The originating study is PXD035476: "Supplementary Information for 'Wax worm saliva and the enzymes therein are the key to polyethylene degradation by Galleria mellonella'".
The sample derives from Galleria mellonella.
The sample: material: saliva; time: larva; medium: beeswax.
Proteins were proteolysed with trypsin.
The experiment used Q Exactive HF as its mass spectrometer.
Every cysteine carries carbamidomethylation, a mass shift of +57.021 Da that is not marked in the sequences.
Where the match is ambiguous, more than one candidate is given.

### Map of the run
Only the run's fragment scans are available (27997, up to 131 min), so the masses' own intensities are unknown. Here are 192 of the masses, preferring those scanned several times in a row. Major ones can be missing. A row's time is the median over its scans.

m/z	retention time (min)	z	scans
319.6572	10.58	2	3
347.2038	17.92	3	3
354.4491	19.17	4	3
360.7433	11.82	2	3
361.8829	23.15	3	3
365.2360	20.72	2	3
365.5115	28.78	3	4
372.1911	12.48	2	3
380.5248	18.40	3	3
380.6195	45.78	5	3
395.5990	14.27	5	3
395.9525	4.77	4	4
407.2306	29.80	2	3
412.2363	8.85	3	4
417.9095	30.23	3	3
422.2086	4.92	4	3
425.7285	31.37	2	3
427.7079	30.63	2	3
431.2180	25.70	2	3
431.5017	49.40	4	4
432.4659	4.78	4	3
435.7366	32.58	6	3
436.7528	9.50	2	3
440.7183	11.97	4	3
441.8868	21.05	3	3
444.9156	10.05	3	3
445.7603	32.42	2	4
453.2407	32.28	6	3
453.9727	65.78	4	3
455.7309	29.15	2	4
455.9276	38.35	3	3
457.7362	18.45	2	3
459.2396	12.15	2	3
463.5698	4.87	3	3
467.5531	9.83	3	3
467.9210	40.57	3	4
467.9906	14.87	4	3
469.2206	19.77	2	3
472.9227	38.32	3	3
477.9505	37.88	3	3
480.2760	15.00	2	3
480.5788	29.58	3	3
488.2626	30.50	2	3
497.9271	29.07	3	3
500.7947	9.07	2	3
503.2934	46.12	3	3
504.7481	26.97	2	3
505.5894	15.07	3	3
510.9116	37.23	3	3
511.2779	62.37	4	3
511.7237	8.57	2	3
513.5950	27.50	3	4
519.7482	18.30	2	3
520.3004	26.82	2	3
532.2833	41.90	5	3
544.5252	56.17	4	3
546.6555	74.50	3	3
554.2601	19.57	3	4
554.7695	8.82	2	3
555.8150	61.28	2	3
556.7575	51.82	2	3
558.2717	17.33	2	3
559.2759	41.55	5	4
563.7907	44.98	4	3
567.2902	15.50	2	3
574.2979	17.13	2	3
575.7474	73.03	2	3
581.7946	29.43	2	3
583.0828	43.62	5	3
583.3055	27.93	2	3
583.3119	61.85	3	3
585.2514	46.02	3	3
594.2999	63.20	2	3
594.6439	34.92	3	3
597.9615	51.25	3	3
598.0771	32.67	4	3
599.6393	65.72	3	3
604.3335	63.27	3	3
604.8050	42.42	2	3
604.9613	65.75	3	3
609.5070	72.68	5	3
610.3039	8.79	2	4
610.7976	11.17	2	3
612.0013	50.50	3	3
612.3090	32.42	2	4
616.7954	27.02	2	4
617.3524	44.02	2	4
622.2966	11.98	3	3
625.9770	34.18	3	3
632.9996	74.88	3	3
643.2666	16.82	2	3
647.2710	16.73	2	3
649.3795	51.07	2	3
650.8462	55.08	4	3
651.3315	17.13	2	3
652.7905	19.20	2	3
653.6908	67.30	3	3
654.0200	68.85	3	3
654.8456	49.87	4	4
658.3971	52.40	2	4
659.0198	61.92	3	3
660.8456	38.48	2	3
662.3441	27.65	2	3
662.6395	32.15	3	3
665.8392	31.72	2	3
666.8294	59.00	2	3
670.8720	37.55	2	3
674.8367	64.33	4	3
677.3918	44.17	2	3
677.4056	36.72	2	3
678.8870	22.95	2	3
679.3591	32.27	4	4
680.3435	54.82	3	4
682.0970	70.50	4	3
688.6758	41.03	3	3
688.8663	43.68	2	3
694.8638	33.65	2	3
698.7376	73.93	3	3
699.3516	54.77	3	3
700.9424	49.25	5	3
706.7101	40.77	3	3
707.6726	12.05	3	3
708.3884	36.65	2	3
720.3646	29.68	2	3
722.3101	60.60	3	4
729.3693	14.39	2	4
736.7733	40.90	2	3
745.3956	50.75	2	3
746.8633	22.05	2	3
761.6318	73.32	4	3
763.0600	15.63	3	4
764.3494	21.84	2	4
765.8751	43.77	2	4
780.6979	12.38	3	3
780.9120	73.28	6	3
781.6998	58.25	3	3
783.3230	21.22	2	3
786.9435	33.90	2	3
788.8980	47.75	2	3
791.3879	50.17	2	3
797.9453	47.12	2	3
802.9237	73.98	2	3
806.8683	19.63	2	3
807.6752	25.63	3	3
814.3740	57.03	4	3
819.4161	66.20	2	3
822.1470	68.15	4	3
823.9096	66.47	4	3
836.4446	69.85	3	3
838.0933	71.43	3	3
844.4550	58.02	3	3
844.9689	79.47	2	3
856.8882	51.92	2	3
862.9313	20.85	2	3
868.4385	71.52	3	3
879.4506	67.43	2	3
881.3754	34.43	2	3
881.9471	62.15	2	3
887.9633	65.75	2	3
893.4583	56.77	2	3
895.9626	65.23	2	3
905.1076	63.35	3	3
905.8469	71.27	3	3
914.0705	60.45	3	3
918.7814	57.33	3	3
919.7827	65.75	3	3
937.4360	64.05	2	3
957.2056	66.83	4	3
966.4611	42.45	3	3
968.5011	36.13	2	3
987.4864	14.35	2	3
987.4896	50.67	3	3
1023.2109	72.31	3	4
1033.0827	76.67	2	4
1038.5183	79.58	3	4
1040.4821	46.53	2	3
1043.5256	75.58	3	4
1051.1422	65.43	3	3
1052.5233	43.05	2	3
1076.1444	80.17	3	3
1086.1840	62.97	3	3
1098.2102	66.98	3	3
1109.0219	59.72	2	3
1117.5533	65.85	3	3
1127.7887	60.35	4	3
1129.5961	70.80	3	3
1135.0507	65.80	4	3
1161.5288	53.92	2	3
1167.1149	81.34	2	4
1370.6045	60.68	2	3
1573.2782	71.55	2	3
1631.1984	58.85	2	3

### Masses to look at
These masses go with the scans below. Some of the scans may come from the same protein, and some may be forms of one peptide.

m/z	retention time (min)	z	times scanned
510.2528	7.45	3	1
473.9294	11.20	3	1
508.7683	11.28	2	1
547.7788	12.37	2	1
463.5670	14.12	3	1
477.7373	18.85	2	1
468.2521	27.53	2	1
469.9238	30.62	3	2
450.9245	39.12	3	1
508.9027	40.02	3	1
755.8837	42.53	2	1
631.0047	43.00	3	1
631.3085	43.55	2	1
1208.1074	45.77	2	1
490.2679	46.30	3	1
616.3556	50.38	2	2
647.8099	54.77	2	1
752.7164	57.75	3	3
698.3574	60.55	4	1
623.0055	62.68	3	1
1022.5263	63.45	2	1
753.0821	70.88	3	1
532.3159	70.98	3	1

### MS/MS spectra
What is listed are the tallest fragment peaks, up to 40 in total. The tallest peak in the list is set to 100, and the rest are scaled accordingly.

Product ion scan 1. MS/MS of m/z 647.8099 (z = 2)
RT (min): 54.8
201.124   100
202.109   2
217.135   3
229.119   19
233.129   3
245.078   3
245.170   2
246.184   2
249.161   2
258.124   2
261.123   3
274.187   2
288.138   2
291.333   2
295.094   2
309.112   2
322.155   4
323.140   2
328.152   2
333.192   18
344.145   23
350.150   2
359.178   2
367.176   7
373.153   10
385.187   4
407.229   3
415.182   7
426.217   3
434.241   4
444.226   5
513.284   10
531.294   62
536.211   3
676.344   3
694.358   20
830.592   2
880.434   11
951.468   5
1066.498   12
Interpreted peaks: y2 = 333.192, y3 = 434.241, y4 = 531.294, y5 = 694.358, y6 = 880.434, y7 = 951.468, y8 = 1066.498, b2 = 229.119, b3 = 344.145, b4 = 415.182, y4-H2O = 513.284, y5-H2O = 676.344, a2 = 201.124, int(YP-CO) = 233.129, int(AW) = 258.124, int(YP) = 261.123, int(WY-CO) = 322.155, int(WY) = 350.150, int(PTW-H2O) = 367.176, int(DAW) = 373.153, int(PTW) = 385.187, int(DAWY) = 536.211
Candidate peptides: {"DIDAWYPTWK": "99%"}

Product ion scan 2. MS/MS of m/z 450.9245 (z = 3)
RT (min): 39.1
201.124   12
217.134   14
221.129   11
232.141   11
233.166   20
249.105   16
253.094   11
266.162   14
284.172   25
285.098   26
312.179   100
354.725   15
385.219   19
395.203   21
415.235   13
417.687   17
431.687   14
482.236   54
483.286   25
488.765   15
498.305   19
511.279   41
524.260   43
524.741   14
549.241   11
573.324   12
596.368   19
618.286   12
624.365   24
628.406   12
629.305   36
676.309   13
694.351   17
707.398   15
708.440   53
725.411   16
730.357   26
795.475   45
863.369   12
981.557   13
Interpreted peaks: y2 = 284.172, y3 = 385.219, y4 = 498.305, y6 = 708.440, y6²⁺ = 354.725, y7 = 795.475, y8 = 981.557, y2-H2O = 266.162
Candidate peptides: {"GAGALWSPLLTHK": "98%"}

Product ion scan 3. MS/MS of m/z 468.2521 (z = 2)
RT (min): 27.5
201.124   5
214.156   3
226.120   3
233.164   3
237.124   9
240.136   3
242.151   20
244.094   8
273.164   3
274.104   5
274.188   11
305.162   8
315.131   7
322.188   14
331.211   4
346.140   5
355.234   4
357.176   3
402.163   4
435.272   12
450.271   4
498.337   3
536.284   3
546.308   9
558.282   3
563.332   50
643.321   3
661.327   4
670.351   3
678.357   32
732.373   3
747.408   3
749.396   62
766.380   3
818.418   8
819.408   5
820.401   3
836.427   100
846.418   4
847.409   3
Interpreted peaks: y2 = 322.188, y3 = 435.272, y4 = 563.332, y5 = 678.357, y6 = 749.396, y7 = 836.427, y2-NH3 = 305.162, y4-NH3 = 546.308, y5-NH3 = 661.327, y6-NH3 = 732.373, y7-H2O = 818.418, y7-NH3 = 819.408, b3-H2O = 240.136, int(QL-CO) = 214.156, int(QL) = 242.151, int(DQ) = 244.094, int(SAD) = 274.104, int(ADQ) = 315.131, int(DQL) = 357.176, int(SADQ) = 402.163
Candidate peptides: {"VSADQLFR": "99%"}

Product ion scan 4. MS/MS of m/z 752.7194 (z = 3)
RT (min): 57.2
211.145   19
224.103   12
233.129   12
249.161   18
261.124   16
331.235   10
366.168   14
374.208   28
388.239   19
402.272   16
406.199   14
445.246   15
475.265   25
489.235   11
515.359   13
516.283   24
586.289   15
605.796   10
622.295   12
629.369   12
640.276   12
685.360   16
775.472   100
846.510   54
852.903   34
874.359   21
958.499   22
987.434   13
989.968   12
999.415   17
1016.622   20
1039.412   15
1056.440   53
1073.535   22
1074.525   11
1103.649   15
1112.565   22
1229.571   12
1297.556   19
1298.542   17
Interpreted peaks: no ion series assigned
Candidate peptides: not identified

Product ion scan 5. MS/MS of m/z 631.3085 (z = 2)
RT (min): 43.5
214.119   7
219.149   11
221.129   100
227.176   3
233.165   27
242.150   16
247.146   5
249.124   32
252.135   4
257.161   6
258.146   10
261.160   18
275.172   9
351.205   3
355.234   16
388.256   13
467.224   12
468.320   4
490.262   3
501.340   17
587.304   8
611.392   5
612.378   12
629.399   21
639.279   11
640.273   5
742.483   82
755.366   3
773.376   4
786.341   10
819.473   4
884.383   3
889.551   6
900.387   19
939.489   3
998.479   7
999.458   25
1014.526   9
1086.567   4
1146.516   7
Interpreted peaks: y3 = 467.224, y5 = 639.279, y6 = 786.341, y7 = 900.387, y8 = 999.458, y9 = 1146.516, b2 = 261.160, a2 = 233.165
Candidate peptides: {"IFVNFGDYER at M+2": "99%"}

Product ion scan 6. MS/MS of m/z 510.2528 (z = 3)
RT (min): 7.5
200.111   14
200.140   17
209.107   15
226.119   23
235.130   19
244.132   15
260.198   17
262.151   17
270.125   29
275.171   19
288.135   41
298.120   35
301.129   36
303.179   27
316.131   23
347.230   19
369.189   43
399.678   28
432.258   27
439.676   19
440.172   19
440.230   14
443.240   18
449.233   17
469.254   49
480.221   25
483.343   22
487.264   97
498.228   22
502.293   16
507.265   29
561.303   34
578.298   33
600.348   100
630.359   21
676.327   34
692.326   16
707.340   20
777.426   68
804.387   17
Interpreted peaks: y2 = 262.151, y4 = 432.258, y5 = 561.303, y6 = 676.327, y7 = 804.387, b5 = 498.228, b5-H2O = 480.221
Candidate peptides: {"HASTTLNQDEAVSR": "99%"}

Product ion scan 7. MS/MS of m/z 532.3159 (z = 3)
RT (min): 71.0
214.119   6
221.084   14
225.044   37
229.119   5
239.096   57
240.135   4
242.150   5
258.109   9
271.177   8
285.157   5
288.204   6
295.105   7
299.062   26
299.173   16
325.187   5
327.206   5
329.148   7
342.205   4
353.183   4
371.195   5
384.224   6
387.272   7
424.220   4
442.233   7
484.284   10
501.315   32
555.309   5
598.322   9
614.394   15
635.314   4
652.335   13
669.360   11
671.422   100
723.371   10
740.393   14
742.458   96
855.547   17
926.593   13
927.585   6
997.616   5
Interpreted peaks: y2 = 288.204, y3 = 387.272, y4 = 501.315, y5 = 614.394, y6 = 671.422, y7 = 742.458, y8 = 855.547, y9 = 926.593, y10 = 997.616, b3 = 299.173, b6 = 598.322, b7 = 669.360, b8 = 740.393, y4-NH3 = 484.284, b7-NH3 = 652.335, b8-NH3 = 723.371, a3 = 271.177, int(NV) = 214.119, int(LD) = 229.119, int(IAG) = 242.150, int(DAA) = 258.109, int(GLN) = 285.157, int(LNV) = 327.206, int(DAAA) = 329.148, int(LLD) = 342.205, int(LDAA) = 371.195, int(GLNV) = 384.224
Candidate peptides: {"NALLDAAAIAGLNVLR": "99%"}

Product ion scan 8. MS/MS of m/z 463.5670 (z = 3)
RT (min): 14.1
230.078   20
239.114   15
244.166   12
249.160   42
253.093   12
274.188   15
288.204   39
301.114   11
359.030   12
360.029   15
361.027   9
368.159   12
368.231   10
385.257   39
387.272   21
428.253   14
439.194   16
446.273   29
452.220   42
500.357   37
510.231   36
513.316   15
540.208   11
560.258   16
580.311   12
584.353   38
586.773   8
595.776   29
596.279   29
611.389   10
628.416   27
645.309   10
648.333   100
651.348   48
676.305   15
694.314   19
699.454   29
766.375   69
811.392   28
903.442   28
Interpreted peaks: y2 = 288.204, y4 = 580.311, y5 = 651.348, y6 = 766.375, y7 = 903.442, y7²⁺ = 452.220, y9²⁺ = 560.258, y10²⁺ = 595.776, y11²⁺ = 645.309, y10-H2O²⁺ = 586.773, y10²⁺ 13C = 596.279
Candidate peptides: {"VVASEHDAYELR": "99%"}

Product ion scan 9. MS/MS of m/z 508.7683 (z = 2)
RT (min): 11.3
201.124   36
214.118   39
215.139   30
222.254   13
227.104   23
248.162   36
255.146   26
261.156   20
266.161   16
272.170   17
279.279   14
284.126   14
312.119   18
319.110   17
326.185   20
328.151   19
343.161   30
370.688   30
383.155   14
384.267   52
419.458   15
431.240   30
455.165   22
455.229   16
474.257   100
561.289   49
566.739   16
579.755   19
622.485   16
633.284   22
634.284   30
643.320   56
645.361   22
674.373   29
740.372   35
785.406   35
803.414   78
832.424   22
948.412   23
Interpreted peaks: y2 = 248.162, y4 = 474.257, y5 = 561.289, y6 = 674.373, y7 = 803.414, b2 = 214.118, b3 = 343.161, y7-H2O = 785.406, int(PET) = 328.151
Candidate peptides: {"NVELSPETK": "99%"}

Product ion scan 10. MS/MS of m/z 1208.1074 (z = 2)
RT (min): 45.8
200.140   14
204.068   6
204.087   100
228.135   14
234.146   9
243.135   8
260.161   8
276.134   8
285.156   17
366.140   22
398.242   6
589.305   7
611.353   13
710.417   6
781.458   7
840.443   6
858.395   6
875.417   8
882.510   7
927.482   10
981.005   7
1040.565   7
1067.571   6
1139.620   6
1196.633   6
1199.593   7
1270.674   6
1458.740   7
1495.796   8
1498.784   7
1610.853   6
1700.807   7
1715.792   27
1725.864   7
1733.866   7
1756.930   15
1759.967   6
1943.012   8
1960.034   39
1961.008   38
Interpreted peaks: no ion series assigned
Candidate peptides: unknown

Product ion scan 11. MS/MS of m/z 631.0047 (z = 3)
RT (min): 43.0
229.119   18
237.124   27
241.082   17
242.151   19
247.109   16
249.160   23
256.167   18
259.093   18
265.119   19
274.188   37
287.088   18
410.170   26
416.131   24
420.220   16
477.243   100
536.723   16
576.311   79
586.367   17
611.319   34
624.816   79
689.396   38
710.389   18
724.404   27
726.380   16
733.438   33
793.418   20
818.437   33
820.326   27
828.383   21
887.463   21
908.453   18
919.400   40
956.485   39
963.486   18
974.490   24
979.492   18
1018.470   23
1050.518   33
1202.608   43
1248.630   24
Interpreted peaks: y4 = 420.220, y5 = 477.243, y6 = 576.311, y7 = 689.396, y8 = 818.437, b5 = 611.319, b6 = 724.404, b7 = 887.463, b8 = 974.490, b10 = 1202.608, b8-H2O = 956.485
Candidate peptides: {"LRPEDIYSVEIVGGSTR": "99%"}

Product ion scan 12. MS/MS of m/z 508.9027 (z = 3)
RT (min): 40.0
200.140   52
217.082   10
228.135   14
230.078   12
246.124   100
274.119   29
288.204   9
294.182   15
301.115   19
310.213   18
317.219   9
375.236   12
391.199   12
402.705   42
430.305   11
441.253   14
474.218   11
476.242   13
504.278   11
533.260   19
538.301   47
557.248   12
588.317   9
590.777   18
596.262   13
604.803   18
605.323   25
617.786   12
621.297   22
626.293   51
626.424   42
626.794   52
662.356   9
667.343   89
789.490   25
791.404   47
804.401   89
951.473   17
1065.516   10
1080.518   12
Interpreted peaks: y2 = 288.204, y3 = 375.236, y4 = 538.301, y5 = 667.343, y6 = 804.401, y6²⁺ = 402.705, y7 = 951.473, y7²⁺ = 476.242, y8 = 1065.516, y8²⁺ = 533.260, y9²⁺ = 590.777, y10²⁺ = 626.293, b2 = 274.119, y10-NH3²⁺ = 617.786, a2 = 246.124, int(DN) = 230.078, int(ADN) = 301.115, y10²⁺ 13C = 626.794
Candidate peptides: {"SWADNFHEYSLR": "99%"}
Probably co-isolated: NLYPVLLGK/2 at m/z 508.81, with b2 = 228.135, y3 = 317.219, b3 = 391.199, y4 = 430.305, y6 = 626.424, y7 = 789.490

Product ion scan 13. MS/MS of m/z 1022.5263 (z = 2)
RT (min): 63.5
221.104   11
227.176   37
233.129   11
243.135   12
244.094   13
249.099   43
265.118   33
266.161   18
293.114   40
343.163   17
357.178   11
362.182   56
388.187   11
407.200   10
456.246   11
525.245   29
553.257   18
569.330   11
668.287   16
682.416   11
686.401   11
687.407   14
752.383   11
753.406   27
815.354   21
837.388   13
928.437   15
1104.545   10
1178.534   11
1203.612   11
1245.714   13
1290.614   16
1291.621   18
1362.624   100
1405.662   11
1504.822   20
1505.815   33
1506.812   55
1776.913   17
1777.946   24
Interpreted peaks: y4 = 553.257, y5 = 668.287, y6 = 815.354, y7 = 928.437, y9 = 1178.534, y11 = 1362.624, b2 = 227.176, b5 = 569.330, b6 = 682.416, int(VEN) = 343.163, int(ENL) = 357.178, int(LVEN) = 456.246
Candidate peptides: {"LLVENLPSSYLFDYQDK": "90%"}

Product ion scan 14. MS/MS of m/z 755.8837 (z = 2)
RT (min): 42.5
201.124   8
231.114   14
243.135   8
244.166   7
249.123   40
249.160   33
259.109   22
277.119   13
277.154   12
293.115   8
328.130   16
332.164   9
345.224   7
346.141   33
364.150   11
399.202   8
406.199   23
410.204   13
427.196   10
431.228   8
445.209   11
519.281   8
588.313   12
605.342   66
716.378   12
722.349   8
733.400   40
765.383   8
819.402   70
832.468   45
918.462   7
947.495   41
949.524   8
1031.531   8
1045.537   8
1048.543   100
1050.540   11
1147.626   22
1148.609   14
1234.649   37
Interpreted peaks: y3 = 345.224, y5 = 605.342, y6 = 733.400, y7 = 832.468, y8 = 947.495, y9 = 1048.543, y11 = 1234.649, b2 = 277.119, b3 = 364.150, y5-NH3 = 588.313, y6-NH3 = 716.378, b2-H2O = 259.109, b3-H2O = 346.141, b4-H2O = 445.209, a2 = 249.123, int(VT) = 201.124, int(PYA) = 332.164, int(PYAV) = 431.228
Candidate peptides: {"EFSVTDVQPYAVR": "99%"}

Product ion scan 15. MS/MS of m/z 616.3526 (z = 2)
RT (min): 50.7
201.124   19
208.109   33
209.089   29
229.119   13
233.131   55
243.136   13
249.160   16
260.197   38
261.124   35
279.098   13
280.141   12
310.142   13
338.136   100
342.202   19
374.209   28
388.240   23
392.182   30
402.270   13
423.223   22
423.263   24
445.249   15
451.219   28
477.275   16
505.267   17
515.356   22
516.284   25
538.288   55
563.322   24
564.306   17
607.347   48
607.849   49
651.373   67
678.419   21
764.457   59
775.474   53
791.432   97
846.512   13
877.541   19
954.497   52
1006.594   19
Interpreted peaks: y2 = 260.197, y3 = 423.263, y4 = 538.288, y5 = 651.373, y6 = 764.457, y7 = 877.541, b2-H2O = 208.109, b3-NH3 = 338.136, b4-NH3 = 451.219, b5-H2O = 563.322, b5-NH3 = 564.306, b7-H2O = 791.432, b8-H2O = 954.497, p-H2O²⁺ = 607.347, int(ID-CO) = 201.124, int(ID) = 229.119, int(EL) = 243.136, int(DY) = 279.098, int(LID) = 342.202, int(IDY) = 392.182, int(LIDY) = 505.267, p-H2O²⁺ 13C = 607.849
Candidate peptides: {"QPELLIDYIK": "99%"}

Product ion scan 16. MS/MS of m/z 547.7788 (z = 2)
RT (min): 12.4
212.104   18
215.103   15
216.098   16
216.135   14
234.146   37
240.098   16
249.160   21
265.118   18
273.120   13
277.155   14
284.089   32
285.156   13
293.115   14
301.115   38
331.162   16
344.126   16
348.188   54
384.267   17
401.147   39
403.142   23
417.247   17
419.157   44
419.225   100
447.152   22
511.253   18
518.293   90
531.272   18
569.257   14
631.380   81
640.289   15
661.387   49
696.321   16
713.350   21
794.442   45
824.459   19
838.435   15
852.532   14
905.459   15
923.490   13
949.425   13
Interpreted peaks: y2 = 234.146, y3 = 348.188, y4 = 419.225, y5 = 518.293, y6 = 631.380, y7 = 794.442, y8 = 923.490, b3 = 301.115, y2-H2O = 216.135, y3-NH3 = 331.162, b3-NH3 = 284.089, b4-NH3 = 447.152, a3 = 273.120, int(YL-CO) = 249.160, int(EY-CO) = 265.118, int(YL) = 277.155, int(VAN) = 285.156, int(EY) = 293.115
Candidate peptides: {"GNEYLVANSK": "99%"}

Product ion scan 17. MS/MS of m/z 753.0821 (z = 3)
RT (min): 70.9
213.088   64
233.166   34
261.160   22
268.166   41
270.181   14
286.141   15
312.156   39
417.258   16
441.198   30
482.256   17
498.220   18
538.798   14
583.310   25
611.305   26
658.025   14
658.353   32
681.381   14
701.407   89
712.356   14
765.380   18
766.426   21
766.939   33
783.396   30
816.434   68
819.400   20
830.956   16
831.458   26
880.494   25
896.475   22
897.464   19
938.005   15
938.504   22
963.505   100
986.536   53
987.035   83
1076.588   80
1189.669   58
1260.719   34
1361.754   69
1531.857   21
Interpreted peaks: y3 = 417.258, y6 = 701.407, y7 = 816.434, y8 = 963.505, y8²⁺ = 482.256, y9 = 1076.588, y9²⁺ = 538.798, y10 = 1189.669, y11 = 1260.719, y12 = 1361.754, y12²⁺ = 681.381, y14 = 1531.857, y14²⁺ = 766.426, y15²⁺ = 830.956, y16²⁺ = 880.494, y17²⁺ = 938.005, y18²⁺ = 986.536, y18³⁺ = 658.025, b8 = 783.396, b9 = 896.475, b3-H2O = 268.166, b8-H2O = 765.380, int(PD) = 213.088, int(LF-CO) = 233.166, int(LF) = 261.160, int(VEG) = 286.141, int(VPD) = 312.156, int(PDVE) = 441.198, int(PDVEG) = 498.220, int(PDVEGI) = 611.305, y18³⁺ 13C = 658.353, y15²⁺ 13C = 831.458, y17²⁺ 13C = 938.504, y18²⁺ 13C = 987.035
Candidate peptides: {"VSVPDVEGITALLFDGNINKR": "99%"}

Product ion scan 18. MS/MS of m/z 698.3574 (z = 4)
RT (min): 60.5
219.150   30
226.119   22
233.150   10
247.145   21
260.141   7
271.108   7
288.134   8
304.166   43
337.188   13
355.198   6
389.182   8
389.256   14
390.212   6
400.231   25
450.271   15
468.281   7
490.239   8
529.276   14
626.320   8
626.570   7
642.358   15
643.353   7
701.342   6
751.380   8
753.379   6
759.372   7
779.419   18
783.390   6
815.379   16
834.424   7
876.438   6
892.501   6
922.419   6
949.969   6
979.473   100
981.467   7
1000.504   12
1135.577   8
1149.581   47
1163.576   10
Interpreted peaks: y4 = 400.231, y5 = 529.276, y6 = 642.358, y7 = 779.419, y7²⁺ = 390.212, y8 = 892.501, y13²⁺ = 783.390, y15²⁺ = 876.438, y16²⁺ = 949.969, y17²⁺ = 1000.504, y19³⁺ = 759.372, y21³⁺ = 834.424, b2 = 288.134, a2 = 260.141, int(PGA) = 226.119, int(PQY) = 389.182
Candidate peptides: {"WTPQYLTFSVDKEDWIHIEPGAR at M+2": "90%"}

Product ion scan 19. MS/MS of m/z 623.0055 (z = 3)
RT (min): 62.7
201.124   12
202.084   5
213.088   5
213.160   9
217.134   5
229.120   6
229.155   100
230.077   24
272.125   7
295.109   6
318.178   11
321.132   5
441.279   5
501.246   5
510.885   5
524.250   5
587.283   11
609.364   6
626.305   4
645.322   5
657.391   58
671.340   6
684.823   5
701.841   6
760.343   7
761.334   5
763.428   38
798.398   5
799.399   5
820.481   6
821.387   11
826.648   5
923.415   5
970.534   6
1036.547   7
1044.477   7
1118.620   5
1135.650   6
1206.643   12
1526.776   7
Interpreted peaks: no ion series assigned
Candidate peptides: no peptide assigned

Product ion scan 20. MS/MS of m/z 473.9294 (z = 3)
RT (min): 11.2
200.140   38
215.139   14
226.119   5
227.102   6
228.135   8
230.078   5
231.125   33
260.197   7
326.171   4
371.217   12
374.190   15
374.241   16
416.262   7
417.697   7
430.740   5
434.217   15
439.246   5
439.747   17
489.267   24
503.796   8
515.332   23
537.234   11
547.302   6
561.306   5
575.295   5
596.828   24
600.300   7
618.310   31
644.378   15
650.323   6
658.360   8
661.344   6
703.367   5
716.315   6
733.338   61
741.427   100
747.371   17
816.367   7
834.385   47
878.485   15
Interpreted peaks: y3 = 416.262, y4 = 515.332, y5 = 644.378, y6 = 741.427, y6²⁺ = 371.217, y7 = 878.485, y7²⁺ = 439.747, y8²⁺ = 503.796, y9²⁺ = 561.306, y10²⁺ = 596.828, b2 = 228.135, y7-H2O²⁺ = 430.740, b6-H2O = 661.344, a2 = 200.140, int(PE) = 227.102, int(PEV) = 326.171
Candidate peptides: {"NLADKHPEVLQR": "99%"}

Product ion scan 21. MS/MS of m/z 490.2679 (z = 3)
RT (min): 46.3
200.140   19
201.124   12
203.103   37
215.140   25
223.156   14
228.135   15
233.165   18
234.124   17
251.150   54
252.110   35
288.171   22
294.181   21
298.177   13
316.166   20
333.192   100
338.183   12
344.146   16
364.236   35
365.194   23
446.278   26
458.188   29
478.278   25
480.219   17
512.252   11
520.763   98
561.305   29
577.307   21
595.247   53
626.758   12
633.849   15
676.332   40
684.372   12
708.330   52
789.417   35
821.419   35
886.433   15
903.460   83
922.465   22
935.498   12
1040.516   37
Interpreted peaks: y2 = 333.192, y3 = 446.278, y4 = 561.305, y5 = 676.332, y6 = 789.417, y7 = 903.460, y8 = 1040.516, y8²⁺ = 520.763, y9²⁺ = 577.307, y10²⁺ = 633.849, y11²⁺ = 684.372, b2 = 203.103, y2-NH3 = 316.166, y7-NH3 = 886.433, b3-H2O = 298.177, int(NI-CO) = 200.140, int(TL) = 215.140, int(LH-CO) = 223.156, int(NI) = 228.135, int(LH) = 251.150, int(HN) = 252.110, int(IDD) = 344.146, int(LLH) = 364.236, int(LHN) = 365.194, int(NIDD) = 458.188, int(LLHN) = 478.278, int(HNID) = 480.219
Candidate peptides: {"TTLLHNIDDIWK": "99%"}

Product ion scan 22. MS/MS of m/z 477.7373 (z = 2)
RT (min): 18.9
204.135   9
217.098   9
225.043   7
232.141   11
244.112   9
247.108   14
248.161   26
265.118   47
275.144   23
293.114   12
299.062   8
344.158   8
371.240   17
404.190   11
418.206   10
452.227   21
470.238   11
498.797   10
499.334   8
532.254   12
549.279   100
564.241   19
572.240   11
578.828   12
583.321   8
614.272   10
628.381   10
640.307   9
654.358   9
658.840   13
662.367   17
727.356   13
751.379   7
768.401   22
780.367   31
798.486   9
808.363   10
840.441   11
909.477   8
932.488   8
Interpreted peaks: y3 = 452.227, y4 = 549.279, y4²⁺ = 275.144, y5 = 662.367, b2 = 293.114, b6 = 780.367, y4-NH3 = 532.254, a2 = 265.118
Candidate peptides: {"EYLPYNR": "60%"}

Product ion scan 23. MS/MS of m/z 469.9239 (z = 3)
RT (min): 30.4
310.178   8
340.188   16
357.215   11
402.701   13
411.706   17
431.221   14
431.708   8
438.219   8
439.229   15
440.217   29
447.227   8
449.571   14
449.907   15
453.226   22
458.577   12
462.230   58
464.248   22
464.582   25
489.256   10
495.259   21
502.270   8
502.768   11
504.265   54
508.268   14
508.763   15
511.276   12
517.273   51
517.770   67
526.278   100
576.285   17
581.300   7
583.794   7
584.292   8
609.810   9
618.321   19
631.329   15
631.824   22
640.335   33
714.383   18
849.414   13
Interpreted peaks: no ion series assigned
Candidate peptides: none found

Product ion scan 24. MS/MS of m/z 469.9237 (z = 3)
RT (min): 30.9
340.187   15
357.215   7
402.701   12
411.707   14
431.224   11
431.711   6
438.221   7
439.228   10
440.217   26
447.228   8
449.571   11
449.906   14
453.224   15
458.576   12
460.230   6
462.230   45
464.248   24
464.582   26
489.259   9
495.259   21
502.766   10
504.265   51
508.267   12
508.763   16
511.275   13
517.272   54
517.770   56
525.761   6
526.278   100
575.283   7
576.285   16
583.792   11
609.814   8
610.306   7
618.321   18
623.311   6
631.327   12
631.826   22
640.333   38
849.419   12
Interpreted peaks: no ion series assigned
Candidate peptides: unknown

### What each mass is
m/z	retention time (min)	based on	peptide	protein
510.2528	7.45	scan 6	HASTTLNQDEAVSR	97 kDa heat shock protein isoform X1 (A0A6J3BTL3)
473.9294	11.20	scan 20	NLADKHPEVLQR	Arylsulfatase B (A0A6J1X647)
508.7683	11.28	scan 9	NVELSPETK	Clavesin-1 (A0A6J1WNX1)
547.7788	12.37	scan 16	GNEYLVANSK	Beta-1,3-glucan-binding protein-like isoform X1 (A0A6J1X785)
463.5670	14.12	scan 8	VVASEHDAYELR	RpL22
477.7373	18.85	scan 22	EYLPYNR (uncertain)	Arylsulfatase B (A0A6J1X647), if the peptide is right
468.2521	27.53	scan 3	VSADQLFR	Clavesin-1 (A0A6J1WNX1)
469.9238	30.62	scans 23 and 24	unassigned	-
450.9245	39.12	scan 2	GAGALWSPLLTHK	Arylsulfatase B (A0A6J1X647)
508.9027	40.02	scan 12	SWADNFHEYSLR	Beta-1,3-glucan-binding protein-like isoform X1 (A0A6J1X785)
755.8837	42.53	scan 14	EFSVTDVQPYAVR	97 kDa heat shock protein isoform X1 (A0A6J3BTL3)
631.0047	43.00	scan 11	LRPEDIYSVEIVGGSTR	97 kDa heat shock protein isoform X1 (A0A6J3BTL3)
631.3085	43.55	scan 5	IFVNFGDYER at M+2	Arylsulfatase B (A0A6J1X647)
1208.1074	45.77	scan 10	unassigned	-
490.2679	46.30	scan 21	TTLLHNIDDIWK	Arylsulfatase B (A0A6J1X647)
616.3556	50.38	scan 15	QPELLIDYIK	Beta-1,3-glucan-binding protein-like isoform X1 (A0A6J1X785)
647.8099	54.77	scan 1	DIDAWYPTWK	Beta-1,3-glucan-binding protein-like isoform X1 (A0A6J1X785)
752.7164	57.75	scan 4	unassigned	-
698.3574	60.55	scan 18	WTPQYLTFSVDKEDWIHIEPGAR at M+2	Beta-1,3-glucan-binding protein-like isoform X1 (A0A6J1X785)
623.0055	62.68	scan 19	unassigned	-
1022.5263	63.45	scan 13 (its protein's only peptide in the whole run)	LLVENLPSSYLFDYQDK	Uncharacterized protein LOC113522518 isoform X1 (A0ABM3N5D6) (rests on one peptide)
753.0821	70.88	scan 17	VSVPDVEGITALLFDGNINKR	Beta-1,3-glucan-binding protein-like isoform X1 (A0A6J1X785)
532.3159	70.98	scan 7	NALLDAAAIAGLNVLR	97 kDa heat shock protein isoform X1 (A0A6J3BTL3)

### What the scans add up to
- Scans 1, 12, 15, 16, 17 and 18: 6 peptides of Beta-1,3-glucan-binding protein-like isoform X1 (LOC113521212, A0A6J1X785). These scans cover residues 44-64, 320-329, 360-394 and 467-486 of its 490 residues.
- Scans 2, 5, 20 and 21: 4 peptides of Arylsulfatase B (LOC113523315, A0A6J1X647). These scans cover residues 311-323, 372-383, 483-494 and 526-535 of its 541 residues. Scan 22 may belong here too.
- Scans 3 and 9: 2 peptides of Clavesin-1 (LOC113516651, A0A6J1WNX1). These scans cover residues 11-19 and 136-143 of its 289 residues.
- Scans 6, 7, 11 and 14: 4 peptides of 97 kDa heat shock protein isoform X1 (LOC113523289, A0A6J3BTL3). These scans cover residues 157-172, 333-349, 364-377 and 394-406 of its 835 residues.